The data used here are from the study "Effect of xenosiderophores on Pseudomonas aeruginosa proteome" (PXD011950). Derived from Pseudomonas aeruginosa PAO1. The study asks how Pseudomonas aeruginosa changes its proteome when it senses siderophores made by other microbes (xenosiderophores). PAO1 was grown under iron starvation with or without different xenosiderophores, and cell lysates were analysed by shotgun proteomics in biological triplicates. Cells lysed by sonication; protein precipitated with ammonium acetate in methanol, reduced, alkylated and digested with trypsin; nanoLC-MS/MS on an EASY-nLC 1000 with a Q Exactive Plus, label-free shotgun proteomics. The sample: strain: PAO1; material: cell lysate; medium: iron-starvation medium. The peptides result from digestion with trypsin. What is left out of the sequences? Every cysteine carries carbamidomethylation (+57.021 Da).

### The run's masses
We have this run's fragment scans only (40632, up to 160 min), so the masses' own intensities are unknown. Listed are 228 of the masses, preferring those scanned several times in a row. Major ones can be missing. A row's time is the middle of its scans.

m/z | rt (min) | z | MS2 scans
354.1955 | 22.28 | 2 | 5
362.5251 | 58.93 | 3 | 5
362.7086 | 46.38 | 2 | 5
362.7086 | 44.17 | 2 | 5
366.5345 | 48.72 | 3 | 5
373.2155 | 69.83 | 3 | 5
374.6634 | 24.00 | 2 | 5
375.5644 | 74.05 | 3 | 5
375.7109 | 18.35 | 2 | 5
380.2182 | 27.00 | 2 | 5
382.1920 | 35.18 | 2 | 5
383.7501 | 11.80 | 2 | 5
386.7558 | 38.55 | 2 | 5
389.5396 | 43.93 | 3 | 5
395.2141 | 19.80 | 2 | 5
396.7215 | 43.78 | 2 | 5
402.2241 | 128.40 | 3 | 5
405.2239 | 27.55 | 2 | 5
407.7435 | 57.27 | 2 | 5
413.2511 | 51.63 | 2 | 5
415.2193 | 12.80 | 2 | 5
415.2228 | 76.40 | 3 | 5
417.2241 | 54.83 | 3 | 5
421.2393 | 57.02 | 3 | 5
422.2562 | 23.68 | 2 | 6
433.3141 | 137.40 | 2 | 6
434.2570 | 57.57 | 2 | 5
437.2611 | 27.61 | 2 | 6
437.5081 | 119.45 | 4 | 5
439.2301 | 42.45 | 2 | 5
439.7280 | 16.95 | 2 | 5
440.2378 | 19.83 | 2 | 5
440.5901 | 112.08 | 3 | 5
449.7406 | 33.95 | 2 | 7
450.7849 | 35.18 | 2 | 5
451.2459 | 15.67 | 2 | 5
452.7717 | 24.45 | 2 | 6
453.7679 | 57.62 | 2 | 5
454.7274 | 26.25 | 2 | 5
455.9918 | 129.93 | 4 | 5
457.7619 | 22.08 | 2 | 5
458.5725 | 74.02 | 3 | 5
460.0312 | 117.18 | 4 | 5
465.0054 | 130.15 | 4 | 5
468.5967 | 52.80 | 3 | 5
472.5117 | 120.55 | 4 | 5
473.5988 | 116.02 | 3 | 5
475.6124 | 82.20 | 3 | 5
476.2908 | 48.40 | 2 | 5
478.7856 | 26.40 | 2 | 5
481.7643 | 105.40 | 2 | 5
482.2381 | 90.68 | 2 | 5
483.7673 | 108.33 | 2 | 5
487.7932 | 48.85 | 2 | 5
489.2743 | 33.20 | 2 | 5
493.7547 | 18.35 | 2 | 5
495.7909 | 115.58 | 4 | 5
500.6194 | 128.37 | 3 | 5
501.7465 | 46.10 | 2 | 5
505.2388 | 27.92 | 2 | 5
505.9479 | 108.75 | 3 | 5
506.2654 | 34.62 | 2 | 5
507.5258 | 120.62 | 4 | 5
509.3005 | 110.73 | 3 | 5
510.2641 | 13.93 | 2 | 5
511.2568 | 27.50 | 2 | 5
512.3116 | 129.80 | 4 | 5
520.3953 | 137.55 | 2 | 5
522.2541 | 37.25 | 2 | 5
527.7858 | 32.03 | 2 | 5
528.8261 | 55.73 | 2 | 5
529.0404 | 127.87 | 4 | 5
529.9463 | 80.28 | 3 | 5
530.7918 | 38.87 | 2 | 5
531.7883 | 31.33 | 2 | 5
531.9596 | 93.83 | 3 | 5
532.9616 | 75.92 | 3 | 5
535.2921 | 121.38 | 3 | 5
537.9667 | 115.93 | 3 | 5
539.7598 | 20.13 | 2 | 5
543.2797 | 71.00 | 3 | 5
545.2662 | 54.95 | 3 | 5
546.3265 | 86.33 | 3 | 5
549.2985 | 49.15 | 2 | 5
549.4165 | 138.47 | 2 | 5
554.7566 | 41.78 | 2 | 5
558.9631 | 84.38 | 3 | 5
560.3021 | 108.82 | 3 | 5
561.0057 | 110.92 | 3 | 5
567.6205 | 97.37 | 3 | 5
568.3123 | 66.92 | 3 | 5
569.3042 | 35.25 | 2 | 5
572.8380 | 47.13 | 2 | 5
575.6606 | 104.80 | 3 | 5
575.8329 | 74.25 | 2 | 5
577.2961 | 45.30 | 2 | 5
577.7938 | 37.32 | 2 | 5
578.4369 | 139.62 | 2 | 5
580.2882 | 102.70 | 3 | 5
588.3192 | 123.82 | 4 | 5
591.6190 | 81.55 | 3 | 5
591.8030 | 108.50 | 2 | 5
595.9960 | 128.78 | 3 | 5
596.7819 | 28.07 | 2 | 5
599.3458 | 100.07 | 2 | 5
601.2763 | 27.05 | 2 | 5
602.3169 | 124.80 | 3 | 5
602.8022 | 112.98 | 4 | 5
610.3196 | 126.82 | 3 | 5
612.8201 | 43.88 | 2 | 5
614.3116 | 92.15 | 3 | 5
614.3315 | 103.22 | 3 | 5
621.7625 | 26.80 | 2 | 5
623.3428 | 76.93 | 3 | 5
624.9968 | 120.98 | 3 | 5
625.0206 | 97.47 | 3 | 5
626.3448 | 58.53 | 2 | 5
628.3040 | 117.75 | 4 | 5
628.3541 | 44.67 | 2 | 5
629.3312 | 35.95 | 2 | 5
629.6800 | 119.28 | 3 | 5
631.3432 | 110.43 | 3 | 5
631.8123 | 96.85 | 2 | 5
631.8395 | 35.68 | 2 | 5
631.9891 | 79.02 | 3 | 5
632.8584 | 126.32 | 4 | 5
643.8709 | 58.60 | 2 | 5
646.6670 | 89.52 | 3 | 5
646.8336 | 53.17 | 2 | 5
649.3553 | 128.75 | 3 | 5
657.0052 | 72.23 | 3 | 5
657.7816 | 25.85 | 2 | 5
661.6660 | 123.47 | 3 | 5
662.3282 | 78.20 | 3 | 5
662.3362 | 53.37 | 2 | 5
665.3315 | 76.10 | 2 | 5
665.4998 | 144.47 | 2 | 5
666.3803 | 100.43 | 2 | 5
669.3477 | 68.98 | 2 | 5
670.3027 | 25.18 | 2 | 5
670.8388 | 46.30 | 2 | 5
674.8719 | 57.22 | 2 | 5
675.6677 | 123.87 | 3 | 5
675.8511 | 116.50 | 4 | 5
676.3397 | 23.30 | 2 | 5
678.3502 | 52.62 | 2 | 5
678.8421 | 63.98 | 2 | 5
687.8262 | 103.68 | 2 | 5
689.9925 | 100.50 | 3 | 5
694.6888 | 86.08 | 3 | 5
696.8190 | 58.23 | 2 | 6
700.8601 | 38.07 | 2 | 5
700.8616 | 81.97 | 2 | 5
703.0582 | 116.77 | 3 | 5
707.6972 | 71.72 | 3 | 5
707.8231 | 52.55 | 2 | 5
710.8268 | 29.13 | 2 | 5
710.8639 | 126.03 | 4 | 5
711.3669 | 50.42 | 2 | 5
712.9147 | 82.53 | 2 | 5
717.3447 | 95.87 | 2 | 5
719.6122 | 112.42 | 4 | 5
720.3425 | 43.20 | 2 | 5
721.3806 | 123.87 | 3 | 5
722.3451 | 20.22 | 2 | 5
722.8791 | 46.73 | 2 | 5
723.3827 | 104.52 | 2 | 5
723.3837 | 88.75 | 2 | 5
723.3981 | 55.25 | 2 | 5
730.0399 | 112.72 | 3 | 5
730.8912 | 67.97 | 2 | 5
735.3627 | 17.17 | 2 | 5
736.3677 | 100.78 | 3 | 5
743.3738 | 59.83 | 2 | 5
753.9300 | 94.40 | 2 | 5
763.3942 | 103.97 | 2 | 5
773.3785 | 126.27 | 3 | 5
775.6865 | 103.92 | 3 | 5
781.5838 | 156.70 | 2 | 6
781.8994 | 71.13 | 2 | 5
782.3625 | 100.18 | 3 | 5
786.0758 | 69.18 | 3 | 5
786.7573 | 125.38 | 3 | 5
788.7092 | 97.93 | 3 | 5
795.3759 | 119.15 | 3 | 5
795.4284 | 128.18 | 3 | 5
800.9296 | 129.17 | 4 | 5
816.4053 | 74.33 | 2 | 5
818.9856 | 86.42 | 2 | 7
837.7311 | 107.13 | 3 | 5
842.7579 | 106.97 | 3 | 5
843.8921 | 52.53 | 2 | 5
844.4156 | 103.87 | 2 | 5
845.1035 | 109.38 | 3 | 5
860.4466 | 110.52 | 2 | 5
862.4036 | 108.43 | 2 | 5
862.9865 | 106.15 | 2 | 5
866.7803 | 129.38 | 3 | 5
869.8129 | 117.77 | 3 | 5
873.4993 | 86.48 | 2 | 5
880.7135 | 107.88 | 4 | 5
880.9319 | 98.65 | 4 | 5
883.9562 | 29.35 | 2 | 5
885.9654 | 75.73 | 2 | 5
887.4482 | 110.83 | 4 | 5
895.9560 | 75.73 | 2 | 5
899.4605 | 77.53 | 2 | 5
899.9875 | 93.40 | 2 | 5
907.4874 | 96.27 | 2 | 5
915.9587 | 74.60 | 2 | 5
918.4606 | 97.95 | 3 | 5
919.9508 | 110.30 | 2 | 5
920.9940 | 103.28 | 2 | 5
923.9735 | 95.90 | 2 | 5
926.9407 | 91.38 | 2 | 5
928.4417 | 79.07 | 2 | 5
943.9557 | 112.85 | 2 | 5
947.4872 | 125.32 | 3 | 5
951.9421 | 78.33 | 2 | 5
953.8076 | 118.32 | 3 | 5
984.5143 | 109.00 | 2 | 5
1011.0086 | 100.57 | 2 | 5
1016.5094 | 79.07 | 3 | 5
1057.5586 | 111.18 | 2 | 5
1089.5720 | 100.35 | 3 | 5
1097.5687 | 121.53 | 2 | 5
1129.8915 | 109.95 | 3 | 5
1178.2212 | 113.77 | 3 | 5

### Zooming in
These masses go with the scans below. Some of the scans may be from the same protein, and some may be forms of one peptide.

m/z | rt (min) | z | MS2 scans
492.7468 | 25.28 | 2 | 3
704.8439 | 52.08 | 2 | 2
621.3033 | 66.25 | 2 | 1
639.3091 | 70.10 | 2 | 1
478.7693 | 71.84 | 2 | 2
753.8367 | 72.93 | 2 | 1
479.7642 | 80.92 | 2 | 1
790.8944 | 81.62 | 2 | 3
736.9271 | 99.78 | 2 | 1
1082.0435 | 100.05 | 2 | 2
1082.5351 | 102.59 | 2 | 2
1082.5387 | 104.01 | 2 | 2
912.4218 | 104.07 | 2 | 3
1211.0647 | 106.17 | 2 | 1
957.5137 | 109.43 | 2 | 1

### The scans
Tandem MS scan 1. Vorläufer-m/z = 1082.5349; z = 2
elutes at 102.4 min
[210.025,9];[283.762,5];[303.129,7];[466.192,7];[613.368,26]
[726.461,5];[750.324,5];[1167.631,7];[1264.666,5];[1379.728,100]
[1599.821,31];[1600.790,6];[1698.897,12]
Putative IDs:
* TSNYVGYPN[Deamidated]GNQAALPLVER (more likely than not)
Protein: Putrescine/agmatine-binding protein (PA2592, Q9I0P5), if the peptide is right
Assignments: 613.368 is y5+; 726.461 is y6+; 1167.631 is y11+; 1379.728 is y13+; 1599.821 is y15+; 1698.897 is y16+; 303.129 is b3+; 466.192 is b4+; 1264.666 is y12-H2O+

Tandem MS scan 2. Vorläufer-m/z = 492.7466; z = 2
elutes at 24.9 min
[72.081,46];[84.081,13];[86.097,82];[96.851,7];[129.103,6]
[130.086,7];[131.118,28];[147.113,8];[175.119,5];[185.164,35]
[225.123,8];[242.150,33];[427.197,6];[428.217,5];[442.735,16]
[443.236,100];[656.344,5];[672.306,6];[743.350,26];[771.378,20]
Putative IDs:
* LQANDPGNR (almost certain)
Protein: Putrescine/agmatine-binding protein (PA2592, Q9I0P5)
Assignments: 175.119 is y1+; 443.236 is y4+; 672.306 is y6+; 743.350 is y7+; 242.150 is b2+; 427.197 is y8-H2O++; 225.123 is b2-NH3+; 86.097 is imm. L/I

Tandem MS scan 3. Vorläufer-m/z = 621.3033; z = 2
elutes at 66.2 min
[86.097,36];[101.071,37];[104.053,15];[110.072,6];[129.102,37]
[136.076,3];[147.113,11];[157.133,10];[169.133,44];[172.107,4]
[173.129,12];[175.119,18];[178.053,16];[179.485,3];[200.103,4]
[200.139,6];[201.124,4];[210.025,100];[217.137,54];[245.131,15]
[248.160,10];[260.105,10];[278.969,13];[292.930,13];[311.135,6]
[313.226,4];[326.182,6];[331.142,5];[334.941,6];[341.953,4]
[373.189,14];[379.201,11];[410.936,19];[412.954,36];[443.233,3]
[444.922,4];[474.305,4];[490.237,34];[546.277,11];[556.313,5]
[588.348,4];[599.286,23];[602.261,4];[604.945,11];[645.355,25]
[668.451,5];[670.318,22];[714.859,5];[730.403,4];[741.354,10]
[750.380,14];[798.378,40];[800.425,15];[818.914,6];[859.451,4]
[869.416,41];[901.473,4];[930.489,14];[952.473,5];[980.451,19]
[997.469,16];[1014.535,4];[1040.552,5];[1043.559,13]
Putative IDs:
* LMQAGAAGYMTK (almost certain)
Protein: Response regulator GacA (gacA, Q51373)
Assignments: 147.113 is y1+; 248.160 is y2+; 379.201 is y3+; 599.286 is y5+; 670.318 is y6+; 741.354 is y7+; 798.378 is y8+; 869.416 is y9+; 997.469 is y10+; 245.131 is b2+; 373.189 is b3+; 129.102 is y1-H2O+; 980.451 is y10-NH3+; 490.237 is y10-H2O++; 217.137 is a2+; 200.103 is AGA internal; 331.142 is MQA internal; 86.097 is imm. L/I; 101.071 is imm. Q; 104.053 is imm. M; 136.076 is imm. Y

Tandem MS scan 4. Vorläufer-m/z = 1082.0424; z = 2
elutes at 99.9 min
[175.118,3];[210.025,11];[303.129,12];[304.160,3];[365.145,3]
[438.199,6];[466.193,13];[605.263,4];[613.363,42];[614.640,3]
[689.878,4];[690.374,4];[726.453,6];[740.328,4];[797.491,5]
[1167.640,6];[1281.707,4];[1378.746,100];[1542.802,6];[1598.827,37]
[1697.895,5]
Putative IDs:
* TSNYVGYPNGNQAALPLVER (almost certain)
Protein: Putrescine/agmatine-binding protein (PA2592, Q9I0P5)
Assignments: 175.118 is y1+; 304.160 is y2+; 613.363 is y5+; 726.453 is y6+; 797.491 is y7+; 1167.640 is y11+; 1281.707 is y12+; 1378.746 is y13+; 689.878 is y13++; 1598.827 is y15+; 1697.895 is y16+; 303.129 is b3+; 466.193 is b4+; 605.263 is b6-NH3+; 438.199 is a4+; 365.145 is SNY internal; 690.374 is y13++ M+1

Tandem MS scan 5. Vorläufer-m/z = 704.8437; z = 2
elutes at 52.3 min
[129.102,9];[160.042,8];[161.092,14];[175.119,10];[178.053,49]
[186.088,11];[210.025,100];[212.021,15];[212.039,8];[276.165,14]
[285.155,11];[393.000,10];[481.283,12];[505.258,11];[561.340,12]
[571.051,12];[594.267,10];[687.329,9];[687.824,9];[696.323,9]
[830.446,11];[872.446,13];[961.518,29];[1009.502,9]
Putative IDs:
* NAVDHGIEAPETR (almost certain)
Protein: Chemotaxis protein CheA (wspE, Q9HXT7)
Assignments: 175.119 is y1+; 276.165 is y2+; 872.446 is y8+; 1009.502 is y9+; 505.258 is y9++; 186.088 is b2+; 285.155 is b3+; 594.267 is b6+; 696.323 is precursor-NH3++

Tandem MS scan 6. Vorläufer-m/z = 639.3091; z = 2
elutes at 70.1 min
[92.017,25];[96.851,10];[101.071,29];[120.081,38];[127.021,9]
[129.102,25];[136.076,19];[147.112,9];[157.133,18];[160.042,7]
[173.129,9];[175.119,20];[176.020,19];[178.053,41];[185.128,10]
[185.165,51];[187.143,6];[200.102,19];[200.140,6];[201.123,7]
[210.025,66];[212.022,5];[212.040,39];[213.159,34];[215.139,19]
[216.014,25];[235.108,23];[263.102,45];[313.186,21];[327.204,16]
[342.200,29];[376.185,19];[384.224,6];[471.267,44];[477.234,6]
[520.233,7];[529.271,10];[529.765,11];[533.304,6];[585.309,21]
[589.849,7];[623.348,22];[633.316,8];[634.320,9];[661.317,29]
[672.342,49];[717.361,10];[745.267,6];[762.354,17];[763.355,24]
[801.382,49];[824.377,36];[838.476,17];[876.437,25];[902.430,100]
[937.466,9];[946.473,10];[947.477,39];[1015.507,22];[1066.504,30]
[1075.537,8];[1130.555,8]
Putative IDs:
* FDITESNPAQR (almost certain)
Protein: Thiol:disulfide interchange protein DsbD 1 (dsbD1, Q9HUW5)
Assignments: 175.119 is y1+; 471.267 is y4+; 585.309 is y5+; 672.342 is y6+; 801.382 is y7+; 902.430 is y8+; 1015.507 is y9+; 263.102 is b2+; 376.185 is b3+; 477.234 is b4+; 235.108 is a2+; 101.071 is imm. Q; 120.081 is imm. F
Probable co-eluting peptide: IVEIYGPESSGK (2+, m/z 639.83): 147.112 is y1+; 213.159 is b2+; 342.200 is b3+; 661.317 is y7+; 824.377 is y8+; 937.466 is y9+; 1066.504 is y10+

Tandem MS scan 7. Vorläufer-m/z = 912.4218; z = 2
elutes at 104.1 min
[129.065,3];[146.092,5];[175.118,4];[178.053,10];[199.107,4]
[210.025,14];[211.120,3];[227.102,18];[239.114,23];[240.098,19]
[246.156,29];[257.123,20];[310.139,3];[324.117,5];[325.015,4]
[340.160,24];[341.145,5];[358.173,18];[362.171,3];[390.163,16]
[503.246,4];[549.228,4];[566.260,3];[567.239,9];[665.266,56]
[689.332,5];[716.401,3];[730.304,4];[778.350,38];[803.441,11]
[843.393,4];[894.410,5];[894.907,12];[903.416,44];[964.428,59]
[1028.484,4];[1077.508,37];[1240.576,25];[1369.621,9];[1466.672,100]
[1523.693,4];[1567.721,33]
Putative IDs:
* QQTPEYLWIGCSDAR (almost certain)
Protein: Carbonic anhydrase (PA4676, Q9HVB9)
Assignments: 175.118 is y1+; 246.156 is y2+; 665.266 is y6+; 778.350 is y7+; 964.428 is y8+; 1077.508 is y9+; 1240.576 is y10+; 1369.621 is y11+; 1466.672 is y12+; 1567.721 is y13+; 257.123 is b2+; 358.173 is b3+; 239.114 is b2-H2O+; 240.098 is b2-NH3+; 340.160 is b3-H2O+; 341.145 is b3-NH3+; 566.260 is b5-H2O+; 567.239 is b5-NH3+; 730.304 is b6-NH3+; 843.393 is b7-NH3+; 1028.484 is b8-H2O+; 903.416 is precursor-H2O++; 199.107 is TP internal; 227.102 is PE internal; 390.163 is PEY internal; 503.246 is PEYL internal; 689.332 is PEYLW internal

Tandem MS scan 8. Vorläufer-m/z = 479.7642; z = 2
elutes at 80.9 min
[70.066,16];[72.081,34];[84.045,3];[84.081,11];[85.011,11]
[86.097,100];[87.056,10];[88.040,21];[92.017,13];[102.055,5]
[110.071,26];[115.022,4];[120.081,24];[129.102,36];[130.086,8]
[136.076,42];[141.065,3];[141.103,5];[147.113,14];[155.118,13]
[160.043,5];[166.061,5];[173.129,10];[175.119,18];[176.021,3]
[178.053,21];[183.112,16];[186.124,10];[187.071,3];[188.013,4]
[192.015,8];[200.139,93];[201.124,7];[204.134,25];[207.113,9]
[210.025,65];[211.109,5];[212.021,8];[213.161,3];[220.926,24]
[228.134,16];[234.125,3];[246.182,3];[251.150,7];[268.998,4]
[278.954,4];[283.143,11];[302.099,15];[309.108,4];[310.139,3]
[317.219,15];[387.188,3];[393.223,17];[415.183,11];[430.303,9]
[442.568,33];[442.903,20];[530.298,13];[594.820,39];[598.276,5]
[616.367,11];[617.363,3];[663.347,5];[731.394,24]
Putative IDs:
* NLDADILGK (almost certain)
Protein: Putrescine/agmatine-binding protein (PA2592, Q9I0P5)
Assignments: 147.113 is y1+; 204.134 is y2+; 317.219 is y3+; 430.303 is y4+; 616.367 is y6+; 731.394 is y7+; 228.134 is b2+; 129.102 is y1-H2O+; 130.086 is y1-NH3+; 186.124 is y2-H2O+; 211.109 is b2-NH3+; 87.056 is a1+; 200.139 is a2+; 302.099 is DAD internal; 415.183 is LDAD internal; 84.081 is imm. K-NH3; 86.097 is imm. L/I; 88.040 is imm. D

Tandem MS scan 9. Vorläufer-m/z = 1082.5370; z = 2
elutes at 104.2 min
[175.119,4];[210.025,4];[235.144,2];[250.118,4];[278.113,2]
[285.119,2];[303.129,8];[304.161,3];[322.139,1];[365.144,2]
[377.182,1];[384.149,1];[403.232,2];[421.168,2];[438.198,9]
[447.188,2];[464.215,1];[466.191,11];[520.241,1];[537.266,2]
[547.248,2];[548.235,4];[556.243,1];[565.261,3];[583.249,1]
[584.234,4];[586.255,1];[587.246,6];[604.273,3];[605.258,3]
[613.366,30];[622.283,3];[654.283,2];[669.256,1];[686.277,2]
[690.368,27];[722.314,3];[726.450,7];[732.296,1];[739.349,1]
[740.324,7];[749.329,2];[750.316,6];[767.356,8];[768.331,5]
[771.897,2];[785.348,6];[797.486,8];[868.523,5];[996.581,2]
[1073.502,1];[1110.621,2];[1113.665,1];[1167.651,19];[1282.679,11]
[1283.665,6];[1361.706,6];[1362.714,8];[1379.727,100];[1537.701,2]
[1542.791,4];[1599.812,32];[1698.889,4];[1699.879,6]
Compared with scan 4, the neutral mass is about 0.99 Da heavier. The peaks in common include scan 4's b3+, b4+, y1+, y2+, y5+, y6+, y7+ and y11+. Shifted by that mass, divided by the ion's charge: scan 4's y12+ to 1282.679, y13+ to 1379.727, y13++ to 690.368, y15+ to 1599.812, y16+ to 1698.889.
Putative IDs:
* TSNYVGYPN[Deamidated]GNQAALPLVER (almost certain)
Protein: Putrescine/agmatine-binding protein (PA2592, Q9I0P5)
Assignments: 175.119 is y1+; 304.161 is y2+; 403.232 is y3+; 613.366 is y5+; 726.450 is y6+; 797.486 is y7+; 868.523 is y8+; 996.581 is y9+; 1110.621 is y10+; 1167.651 is y11+; 1282.679 is y12+; 1379.727 is y13+; 690.368 is y13++; 1542.791 is y14+; 771.897 is y14++; 1599.812 is y15+; 1698.889 is y16+; 303.129 is b3+; 466.191 is b4+; 565.261 is b5+; 622.283 is b6+; 785.348 is b7+; 1361.706 is y13-H2O+; 285.119 is b3-H2O+; 547.248 is b5-H2O+; 548.235 is b5-NH3+; 604.273 is b6-H2O+; 605.258 is b6-NH3+; 438.198 is a4+; 537.266 is a5+; 250.118 is NY-CO internal; 278.113 is NY internal; 365.144 is SNY internal; 377.182 is NYV internal; 384.149 is PN[Deamidated]GN internal; 464.215 is SNYV internal; 583.249 is PN[Deamidated]GNQA internal; 1362.714 is y13-H2O+ M+1; 1699.879 is y16+ M+1

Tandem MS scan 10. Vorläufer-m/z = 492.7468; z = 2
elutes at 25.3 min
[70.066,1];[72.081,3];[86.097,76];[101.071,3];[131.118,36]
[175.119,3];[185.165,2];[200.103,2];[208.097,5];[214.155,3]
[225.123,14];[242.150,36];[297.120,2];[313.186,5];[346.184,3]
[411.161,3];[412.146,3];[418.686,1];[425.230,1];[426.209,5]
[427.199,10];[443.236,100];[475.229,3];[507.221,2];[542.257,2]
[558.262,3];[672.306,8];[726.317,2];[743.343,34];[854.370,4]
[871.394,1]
Same precursor as scan 2 and at about the same time. The peaks in common include scan 2's b2+, y1+, y4+, y6+ and y7+.
Putative IDs:
* LQANDPGNR (almost certain)
Protein: Putrescine/agmatine-binding protein (PA2592, Q9I0P5)
Assignments: 175.119 is y1+; 346.184 is y3+; 443.236 is y4+; 558.262 is y5+; 672.306 is y6+; 743.343 is y7+; 871.394 is y8+; 242.150 is b2+; 313.186 is b3+; 542.257 is b5+; 426.209 is y4-NH3+; 726.317 is y7-NH3+; 854.370 is y8-NH3+; 427.199 is y8-H2O++; 225.123 is b2-NH3+; 214.155 is a2+; 200.103 is QA internal; 70.066 is imm. P; 86.097 is imm. L/I; 101.071 is imm. Q

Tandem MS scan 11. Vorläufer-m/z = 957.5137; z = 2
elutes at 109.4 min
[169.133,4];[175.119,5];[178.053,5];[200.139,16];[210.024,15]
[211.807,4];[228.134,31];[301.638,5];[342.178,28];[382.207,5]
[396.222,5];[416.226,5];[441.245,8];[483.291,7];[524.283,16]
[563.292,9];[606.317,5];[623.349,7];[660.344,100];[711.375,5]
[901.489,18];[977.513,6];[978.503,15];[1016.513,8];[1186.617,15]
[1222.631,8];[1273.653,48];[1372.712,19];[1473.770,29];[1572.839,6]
Putative IDs:
* NLNVTVSGLDQLPPQYR (highly likely)
Protein: Carbonic anhydrase (PA4676, Q9HVB9)
Assignments: 175.119 is y1+; 563.292 is y4+; 660.344 is y5+; 901.489 is y7+; 1016.513 is y8+; 1186.617 is y10+; 1273.653 is y11+; 1372.712 is y12+; 1473.770 is y13+; 1572.839 is y14+; 228.134 is b2+; 342.178 is b3+; 441.245 is b4+; 524.283 is b5-H2O+; 623.349 is b6-H2O+; 711.375 is b7-NH3+; 200.139 is a2+

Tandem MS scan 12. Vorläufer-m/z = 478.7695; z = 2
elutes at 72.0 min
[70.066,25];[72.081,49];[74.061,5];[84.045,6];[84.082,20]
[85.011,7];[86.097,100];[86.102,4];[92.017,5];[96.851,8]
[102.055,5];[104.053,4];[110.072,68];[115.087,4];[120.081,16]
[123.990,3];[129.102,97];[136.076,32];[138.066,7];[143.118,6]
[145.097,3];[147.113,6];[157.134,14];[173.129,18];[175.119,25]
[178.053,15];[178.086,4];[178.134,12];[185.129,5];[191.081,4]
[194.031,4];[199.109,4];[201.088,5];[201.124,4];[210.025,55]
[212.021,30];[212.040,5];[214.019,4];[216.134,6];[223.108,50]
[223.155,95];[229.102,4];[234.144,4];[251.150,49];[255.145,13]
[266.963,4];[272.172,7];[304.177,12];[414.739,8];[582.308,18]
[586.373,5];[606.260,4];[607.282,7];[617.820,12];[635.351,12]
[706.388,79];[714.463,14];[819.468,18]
Putative IDs:
* HIAYSIPR (almost certain)
Protein: Putrescine/agmatine-binding protein (PA2592, Q9I0P5)
Assignments: 175.119 is y1+; 272.172 is y2+; 635.351 is y5+; 706.388 is y6+; 819.468 is y7+; 251.150 is b2+; 255.145 is y2-NH3+; 304.177 is b3-H2O+; 223.155 is a2+; 157.134 is IA-CO internal; 173.129 is SI-CO internal; 185.129 is IA internal; 201.124 is SI internal; 70.066 is imm. P; 86.097 is imm. L/I; 110.072 is imm. H; 136.076 is imm. Y

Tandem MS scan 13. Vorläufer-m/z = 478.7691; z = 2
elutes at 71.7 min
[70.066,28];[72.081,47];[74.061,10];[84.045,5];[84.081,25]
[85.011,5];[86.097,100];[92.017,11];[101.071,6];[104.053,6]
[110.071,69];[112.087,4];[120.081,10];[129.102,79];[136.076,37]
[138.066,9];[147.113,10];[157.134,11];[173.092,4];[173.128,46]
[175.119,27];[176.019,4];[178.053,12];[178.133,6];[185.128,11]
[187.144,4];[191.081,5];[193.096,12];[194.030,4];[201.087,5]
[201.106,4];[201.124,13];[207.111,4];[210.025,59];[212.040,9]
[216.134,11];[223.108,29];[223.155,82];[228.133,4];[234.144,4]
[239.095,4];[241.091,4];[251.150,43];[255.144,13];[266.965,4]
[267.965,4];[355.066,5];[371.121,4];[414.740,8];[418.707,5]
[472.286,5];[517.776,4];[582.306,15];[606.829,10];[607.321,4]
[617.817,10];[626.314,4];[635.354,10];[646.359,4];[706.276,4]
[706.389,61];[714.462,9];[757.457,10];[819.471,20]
Same precursor as scan 12 and at about the same time. Recurring here: that scan's b2+, y1+, y5+, y6+ and y7+.
Putative IDs:
* HIAYSIPR (almost certain)
Protein: Putrescine/agmatine-binding protein (PA2592, Q9I0P5)
Assignments: 175.119 is y1+; 472.286 is y4+; 635.354 is y5+; 706.389 is y6+; 819.471 is y7+; 251.150 is b2+; 255.144 is y2-NH3+; 228.133 is y4-NH3++; 223.155 is a2+; 157.134 is IA-CO internal; 173.128 is SI-CO internal; 185.128 is IA internal; 201.124 is SI internal; 70.066 is imm. P; 86.097 is imm. L/I; 110.071 is imm. H; 112.087 is imm. R-NH3; 136.076 is imm. Y

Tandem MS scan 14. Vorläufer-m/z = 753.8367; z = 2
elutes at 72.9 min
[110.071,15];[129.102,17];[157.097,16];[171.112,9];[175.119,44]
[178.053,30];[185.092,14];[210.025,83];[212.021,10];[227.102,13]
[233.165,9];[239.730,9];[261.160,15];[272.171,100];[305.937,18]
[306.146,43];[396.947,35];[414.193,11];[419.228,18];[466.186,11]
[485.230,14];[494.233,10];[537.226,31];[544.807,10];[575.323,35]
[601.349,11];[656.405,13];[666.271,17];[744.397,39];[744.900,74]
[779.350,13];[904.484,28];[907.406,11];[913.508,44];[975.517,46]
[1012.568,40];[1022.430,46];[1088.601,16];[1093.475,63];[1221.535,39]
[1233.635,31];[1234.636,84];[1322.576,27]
Putative IDs:
* SPTQADQLEACMR (almost certain)
Protein: Chemotaxis protein CheA (wspE, Q9HXT7)
Assignments: 175.119 is y1+; 466.186 is y3+; 537.226 is y4+; 666.271 is y5+; 779.350 is y6+; 907.406 is y7+; 1022.430 is y8+; 1093.475 is y9+; 1221.535 is y10+; 1322.576 is y11+; 185.092 is b2+; 414.193 is b4+; 485.230 is b5+; 157.097 is a2+

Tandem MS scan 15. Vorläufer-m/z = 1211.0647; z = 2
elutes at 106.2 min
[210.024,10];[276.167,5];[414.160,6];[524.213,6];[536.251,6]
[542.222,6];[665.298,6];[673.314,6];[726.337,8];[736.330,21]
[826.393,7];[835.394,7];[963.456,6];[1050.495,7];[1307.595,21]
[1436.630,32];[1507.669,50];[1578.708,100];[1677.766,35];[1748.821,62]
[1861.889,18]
Putative IDs:
* ESNTQIAVAAEQQSQVAEEMTR at M+1 (highly likely)
Assignments: 276.167 is y2+; 536.251 is y4+; 665.298 is y5+; 736.330 is y6+; 835.394 is y7+; 963.456 is y8+; 1050.495 is y9+; 673.314 is b6+; 414.160 is b4-H2O+; 542.222 is b5-H2O+; 726.337 is b7-H2O+; 826.393 is b8-NH3+

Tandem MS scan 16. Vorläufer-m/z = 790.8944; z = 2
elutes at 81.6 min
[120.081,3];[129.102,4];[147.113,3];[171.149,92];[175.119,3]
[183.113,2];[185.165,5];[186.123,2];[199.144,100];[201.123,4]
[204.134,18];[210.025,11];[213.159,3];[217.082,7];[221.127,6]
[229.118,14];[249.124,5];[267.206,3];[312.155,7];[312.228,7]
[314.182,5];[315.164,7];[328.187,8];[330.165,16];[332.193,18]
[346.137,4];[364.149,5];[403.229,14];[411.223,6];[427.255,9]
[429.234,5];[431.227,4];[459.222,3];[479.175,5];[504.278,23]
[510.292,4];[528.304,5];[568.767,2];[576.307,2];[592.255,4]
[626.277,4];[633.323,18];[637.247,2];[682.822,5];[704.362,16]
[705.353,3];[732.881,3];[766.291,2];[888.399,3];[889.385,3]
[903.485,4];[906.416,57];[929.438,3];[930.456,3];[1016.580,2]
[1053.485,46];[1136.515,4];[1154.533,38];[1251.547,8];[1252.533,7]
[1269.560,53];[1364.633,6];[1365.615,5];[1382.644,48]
Putative IDs:
* VVLDTFDSAETAQGK (almost certain)
Protein: Putrescine/agmatine-binding protein (PA2592, Q9I0P5)
Assignments: 147.113 is y1+; 204.134 is y2+; 332.193 is y3+; 403.229 is y4+; 504.278 is y5+; 633.323 is y6+; 704.362 is y7+; 906.416 is y9+; 1053.485 is y10+; 1154.533 is y11+; 1269.560 is y12+; 1382.644 is y13+; 199.144 is b2+; 312.228 is b3+; 427.255 is b4+; 528.304 is b5+; 129.102 is y1-H2O+; 186.123 is y2-H2O+; 314.182 is y3-H2O+; 315.164 is y3-NH3+; 888.399 is y9-H2O+; 889.385 is y9-NH3+; 1136.515 is y11-H2O+; 568.767 is y11-H2O++; 1251.547 is y12-H2O+; 1252.533 is y12-NH3+; 626.277 is y12-H2O++; 1364.633 is y13-H2O+; 1365.615 is y13-NH3+; 682.822 is y13-H2O++; 510.292 is b5-H2O+; 930.456 is b9-H2O+; 171.149 is a2+; 185.165 is VL-CO internal; 201.123 is LD-CO internal; 213.159 is VL internal; 217.082 is DT internal; 221.127 is TF-CO internal; 229.118 is LD internal; 249.124 is TF internal; 312.155 is LDT-H2O internal; 328.187 is VLD internal; 330.165 is LDT internal; 346.137 is DTF-H2O internal; 364.149 is DTF internal; 429.234 is VLDT internal; 479.175 is DTFD internal; 120.081 is imm. F

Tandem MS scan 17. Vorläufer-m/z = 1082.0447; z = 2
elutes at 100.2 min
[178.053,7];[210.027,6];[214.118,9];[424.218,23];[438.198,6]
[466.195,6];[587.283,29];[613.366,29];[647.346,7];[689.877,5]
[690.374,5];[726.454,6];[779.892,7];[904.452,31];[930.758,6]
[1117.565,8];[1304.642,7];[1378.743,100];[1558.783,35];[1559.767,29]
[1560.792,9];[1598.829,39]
Same precursor as scan 4 and at about the same time. Shared peaks include that scan's b4+, y5+, y6+, y13+, y13++ and y15+.
Putative IDs:
* TSNYVGYPNGNQAALPLVER (highly likely)
Protein: Putrescine/agmatine-binding protein (PA2592, Q9I0P5)
Assignments: 613.366 is y5+; 726.454 is y6+; 1378.743 is y13+; 689.877 is y13++; 1598.829 is y15+; 466.195 is b4+; 438.198 is a4+; 690.374 is y13++ M+1

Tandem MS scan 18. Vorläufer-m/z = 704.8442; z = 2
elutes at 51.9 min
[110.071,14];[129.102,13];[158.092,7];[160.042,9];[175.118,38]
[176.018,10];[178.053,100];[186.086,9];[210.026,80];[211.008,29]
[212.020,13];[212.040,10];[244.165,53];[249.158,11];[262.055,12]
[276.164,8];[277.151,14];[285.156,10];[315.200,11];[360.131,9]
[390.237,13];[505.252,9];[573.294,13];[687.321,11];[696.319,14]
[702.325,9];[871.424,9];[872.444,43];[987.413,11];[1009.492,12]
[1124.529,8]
Same precursor as scan 5 and at about the same time. Shared peaks include that scan's b2+, b3+, y1+, y2+, y8+, y9+ and y9++.
Putative IDs:
* NAVDHGIEAPETR (almost certain)
Protein: Chemotaxis protein CheA (wspE, Q9HXT7)
Assignments: 175.118 is y1+; 276.164 is y2+; 573.294 is y5+; 702.325 is y6+; 872.444 is y8+; 1009.492 is y9+; 505.252 is y9++; 1124.529 is y10+; 186.086 is b2+; 285.156 is b3+; 158.092 is a2+; 696.319 is precursor-NH3++; 110.071 is imm. H

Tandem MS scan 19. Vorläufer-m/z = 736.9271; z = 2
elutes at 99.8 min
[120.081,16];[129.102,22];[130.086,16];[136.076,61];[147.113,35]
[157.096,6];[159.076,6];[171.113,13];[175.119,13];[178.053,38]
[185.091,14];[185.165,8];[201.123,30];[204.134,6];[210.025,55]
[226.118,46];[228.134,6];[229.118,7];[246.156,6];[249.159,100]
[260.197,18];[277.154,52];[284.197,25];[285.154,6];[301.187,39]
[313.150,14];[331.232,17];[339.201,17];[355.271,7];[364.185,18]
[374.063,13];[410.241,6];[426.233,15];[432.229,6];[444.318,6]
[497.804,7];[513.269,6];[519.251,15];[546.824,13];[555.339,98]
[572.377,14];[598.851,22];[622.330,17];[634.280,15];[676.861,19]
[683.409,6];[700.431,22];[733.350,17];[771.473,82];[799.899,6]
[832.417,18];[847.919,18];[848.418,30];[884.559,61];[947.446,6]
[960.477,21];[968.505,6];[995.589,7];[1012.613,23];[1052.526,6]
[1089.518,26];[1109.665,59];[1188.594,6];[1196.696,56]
Putative IDs:
* YISPQIAQQLALK (almost certain)
Protein: Response regulator GacA (gacA, Q51373)
Assignments: 147.113 is y1+; 260.197 is y2+; 331.232 is y3+; 444.318 is y4+; 572.377 is y5+; 700.431 is y6+; 771.473 is y7+; 884.559 is y8+; 1012.613 is y9+; 1109.665 is y10+; 555.339 is y10++; 1196.696 is y11+; 598.851 is y11++; 277.154 is b2+; 364.185 is b3+; 129.102 is y1-H2O+; 130.086 is y1-NH3+; 683.409 is y6-NH3+; 995.589 is y9-NH3+; 546.824 is y10-NH3++; 249.159 is a2+; 157.096 is SP-CO internal; 185.091 is SP internal; 201.123 is IS internal; 226.118 is PQ internal; 313.150 is SPQ internal; 339.201 is PQI internal; 410.241 is PQIA internal; 426.233 is ISPQ internal; 136.076 is imm. Y
Probable co-eluting peptide: IGLVEQVVDSGEAR (2+, m/z 736.39): 171.113 is b2+; 175.119 is y1+; 246.156 is y2+; 284.197 is b3+; 519.251 is y5+; 634.280 is y6+; 733.350 is y7+; 832.417 is y8+; 960.477 is y9+; 1089.518 is y10+

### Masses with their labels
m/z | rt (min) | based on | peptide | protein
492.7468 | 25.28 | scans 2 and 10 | LQANDPGNR | PA2592
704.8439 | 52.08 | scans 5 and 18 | NAVDHGIEAPETR | wspE
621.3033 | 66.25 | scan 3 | LMQAGAAGYMTK | gacA
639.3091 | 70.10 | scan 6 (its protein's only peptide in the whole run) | FDITESNPAQR | dsbD1 (rests on one peptide)
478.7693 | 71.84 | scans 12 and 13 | HIAYSIPR | PA2592
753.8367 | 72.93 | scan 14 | SPTQADQLEACMR | wspE
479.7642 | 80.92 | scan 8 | NLDADILGK | PA2592
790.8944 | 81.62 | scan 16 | VVLDTFDSAETAQGK | PA2592
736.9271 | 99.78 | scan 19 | YISPQIAQQLALK | gacA
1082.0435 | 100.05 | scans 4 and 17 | TSNYVGYPNGNQAALPLVER | PA2592
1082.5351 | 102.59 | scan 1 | TSNYVGYPN[Deamidated]GNQAALPLVER (uncertain) | PA2592, if the peptide is right
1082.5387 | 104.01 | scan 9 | TSNYVGYPN[Deamidated]GNQAALPLVER | PA2592
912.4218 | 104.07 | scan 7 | QQTPEYLWIGCSDAR | Carbonic anhydrase (Q9HVB9)
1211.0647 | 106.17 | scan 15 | ESNTQIAVAAEQQSQVAEEMTR at M+1 | -
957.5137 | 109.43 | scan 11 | NLNVTVSGLDQLPPQYR | Carbonic anhydrase (Q9HVB9)

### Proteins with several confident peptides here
- Scans 2, 4, 8, 9, 10, 12, 13, 16 and 17: 5 peptides of Putrescine/agmatine-binding protein (PA2592, Q9I0P5). These scans cover residues 55-69, 109-126, 260-267 and 305-324 of its 367 residues. Scan 1 may belong here too.
- Scans 3 and 19: 2 peptides of Response regulator GacA (gacA, Q51373). These scans cover residues 93-104 and 124-136 of its 214 residues.
- Scans 5, 14 and 18: 2 peptides of Chemotaxis protein CheA (wspE, Q9HXT7). These scans cover residues 36-48 and 355-367 of its 769 residues.
- Scans 7 and 11: 2 peptides of Carbonic anhydrase (PA4676, Q9HVB9). These scans cover residues 32-46 and 191-207 of its 215 residues.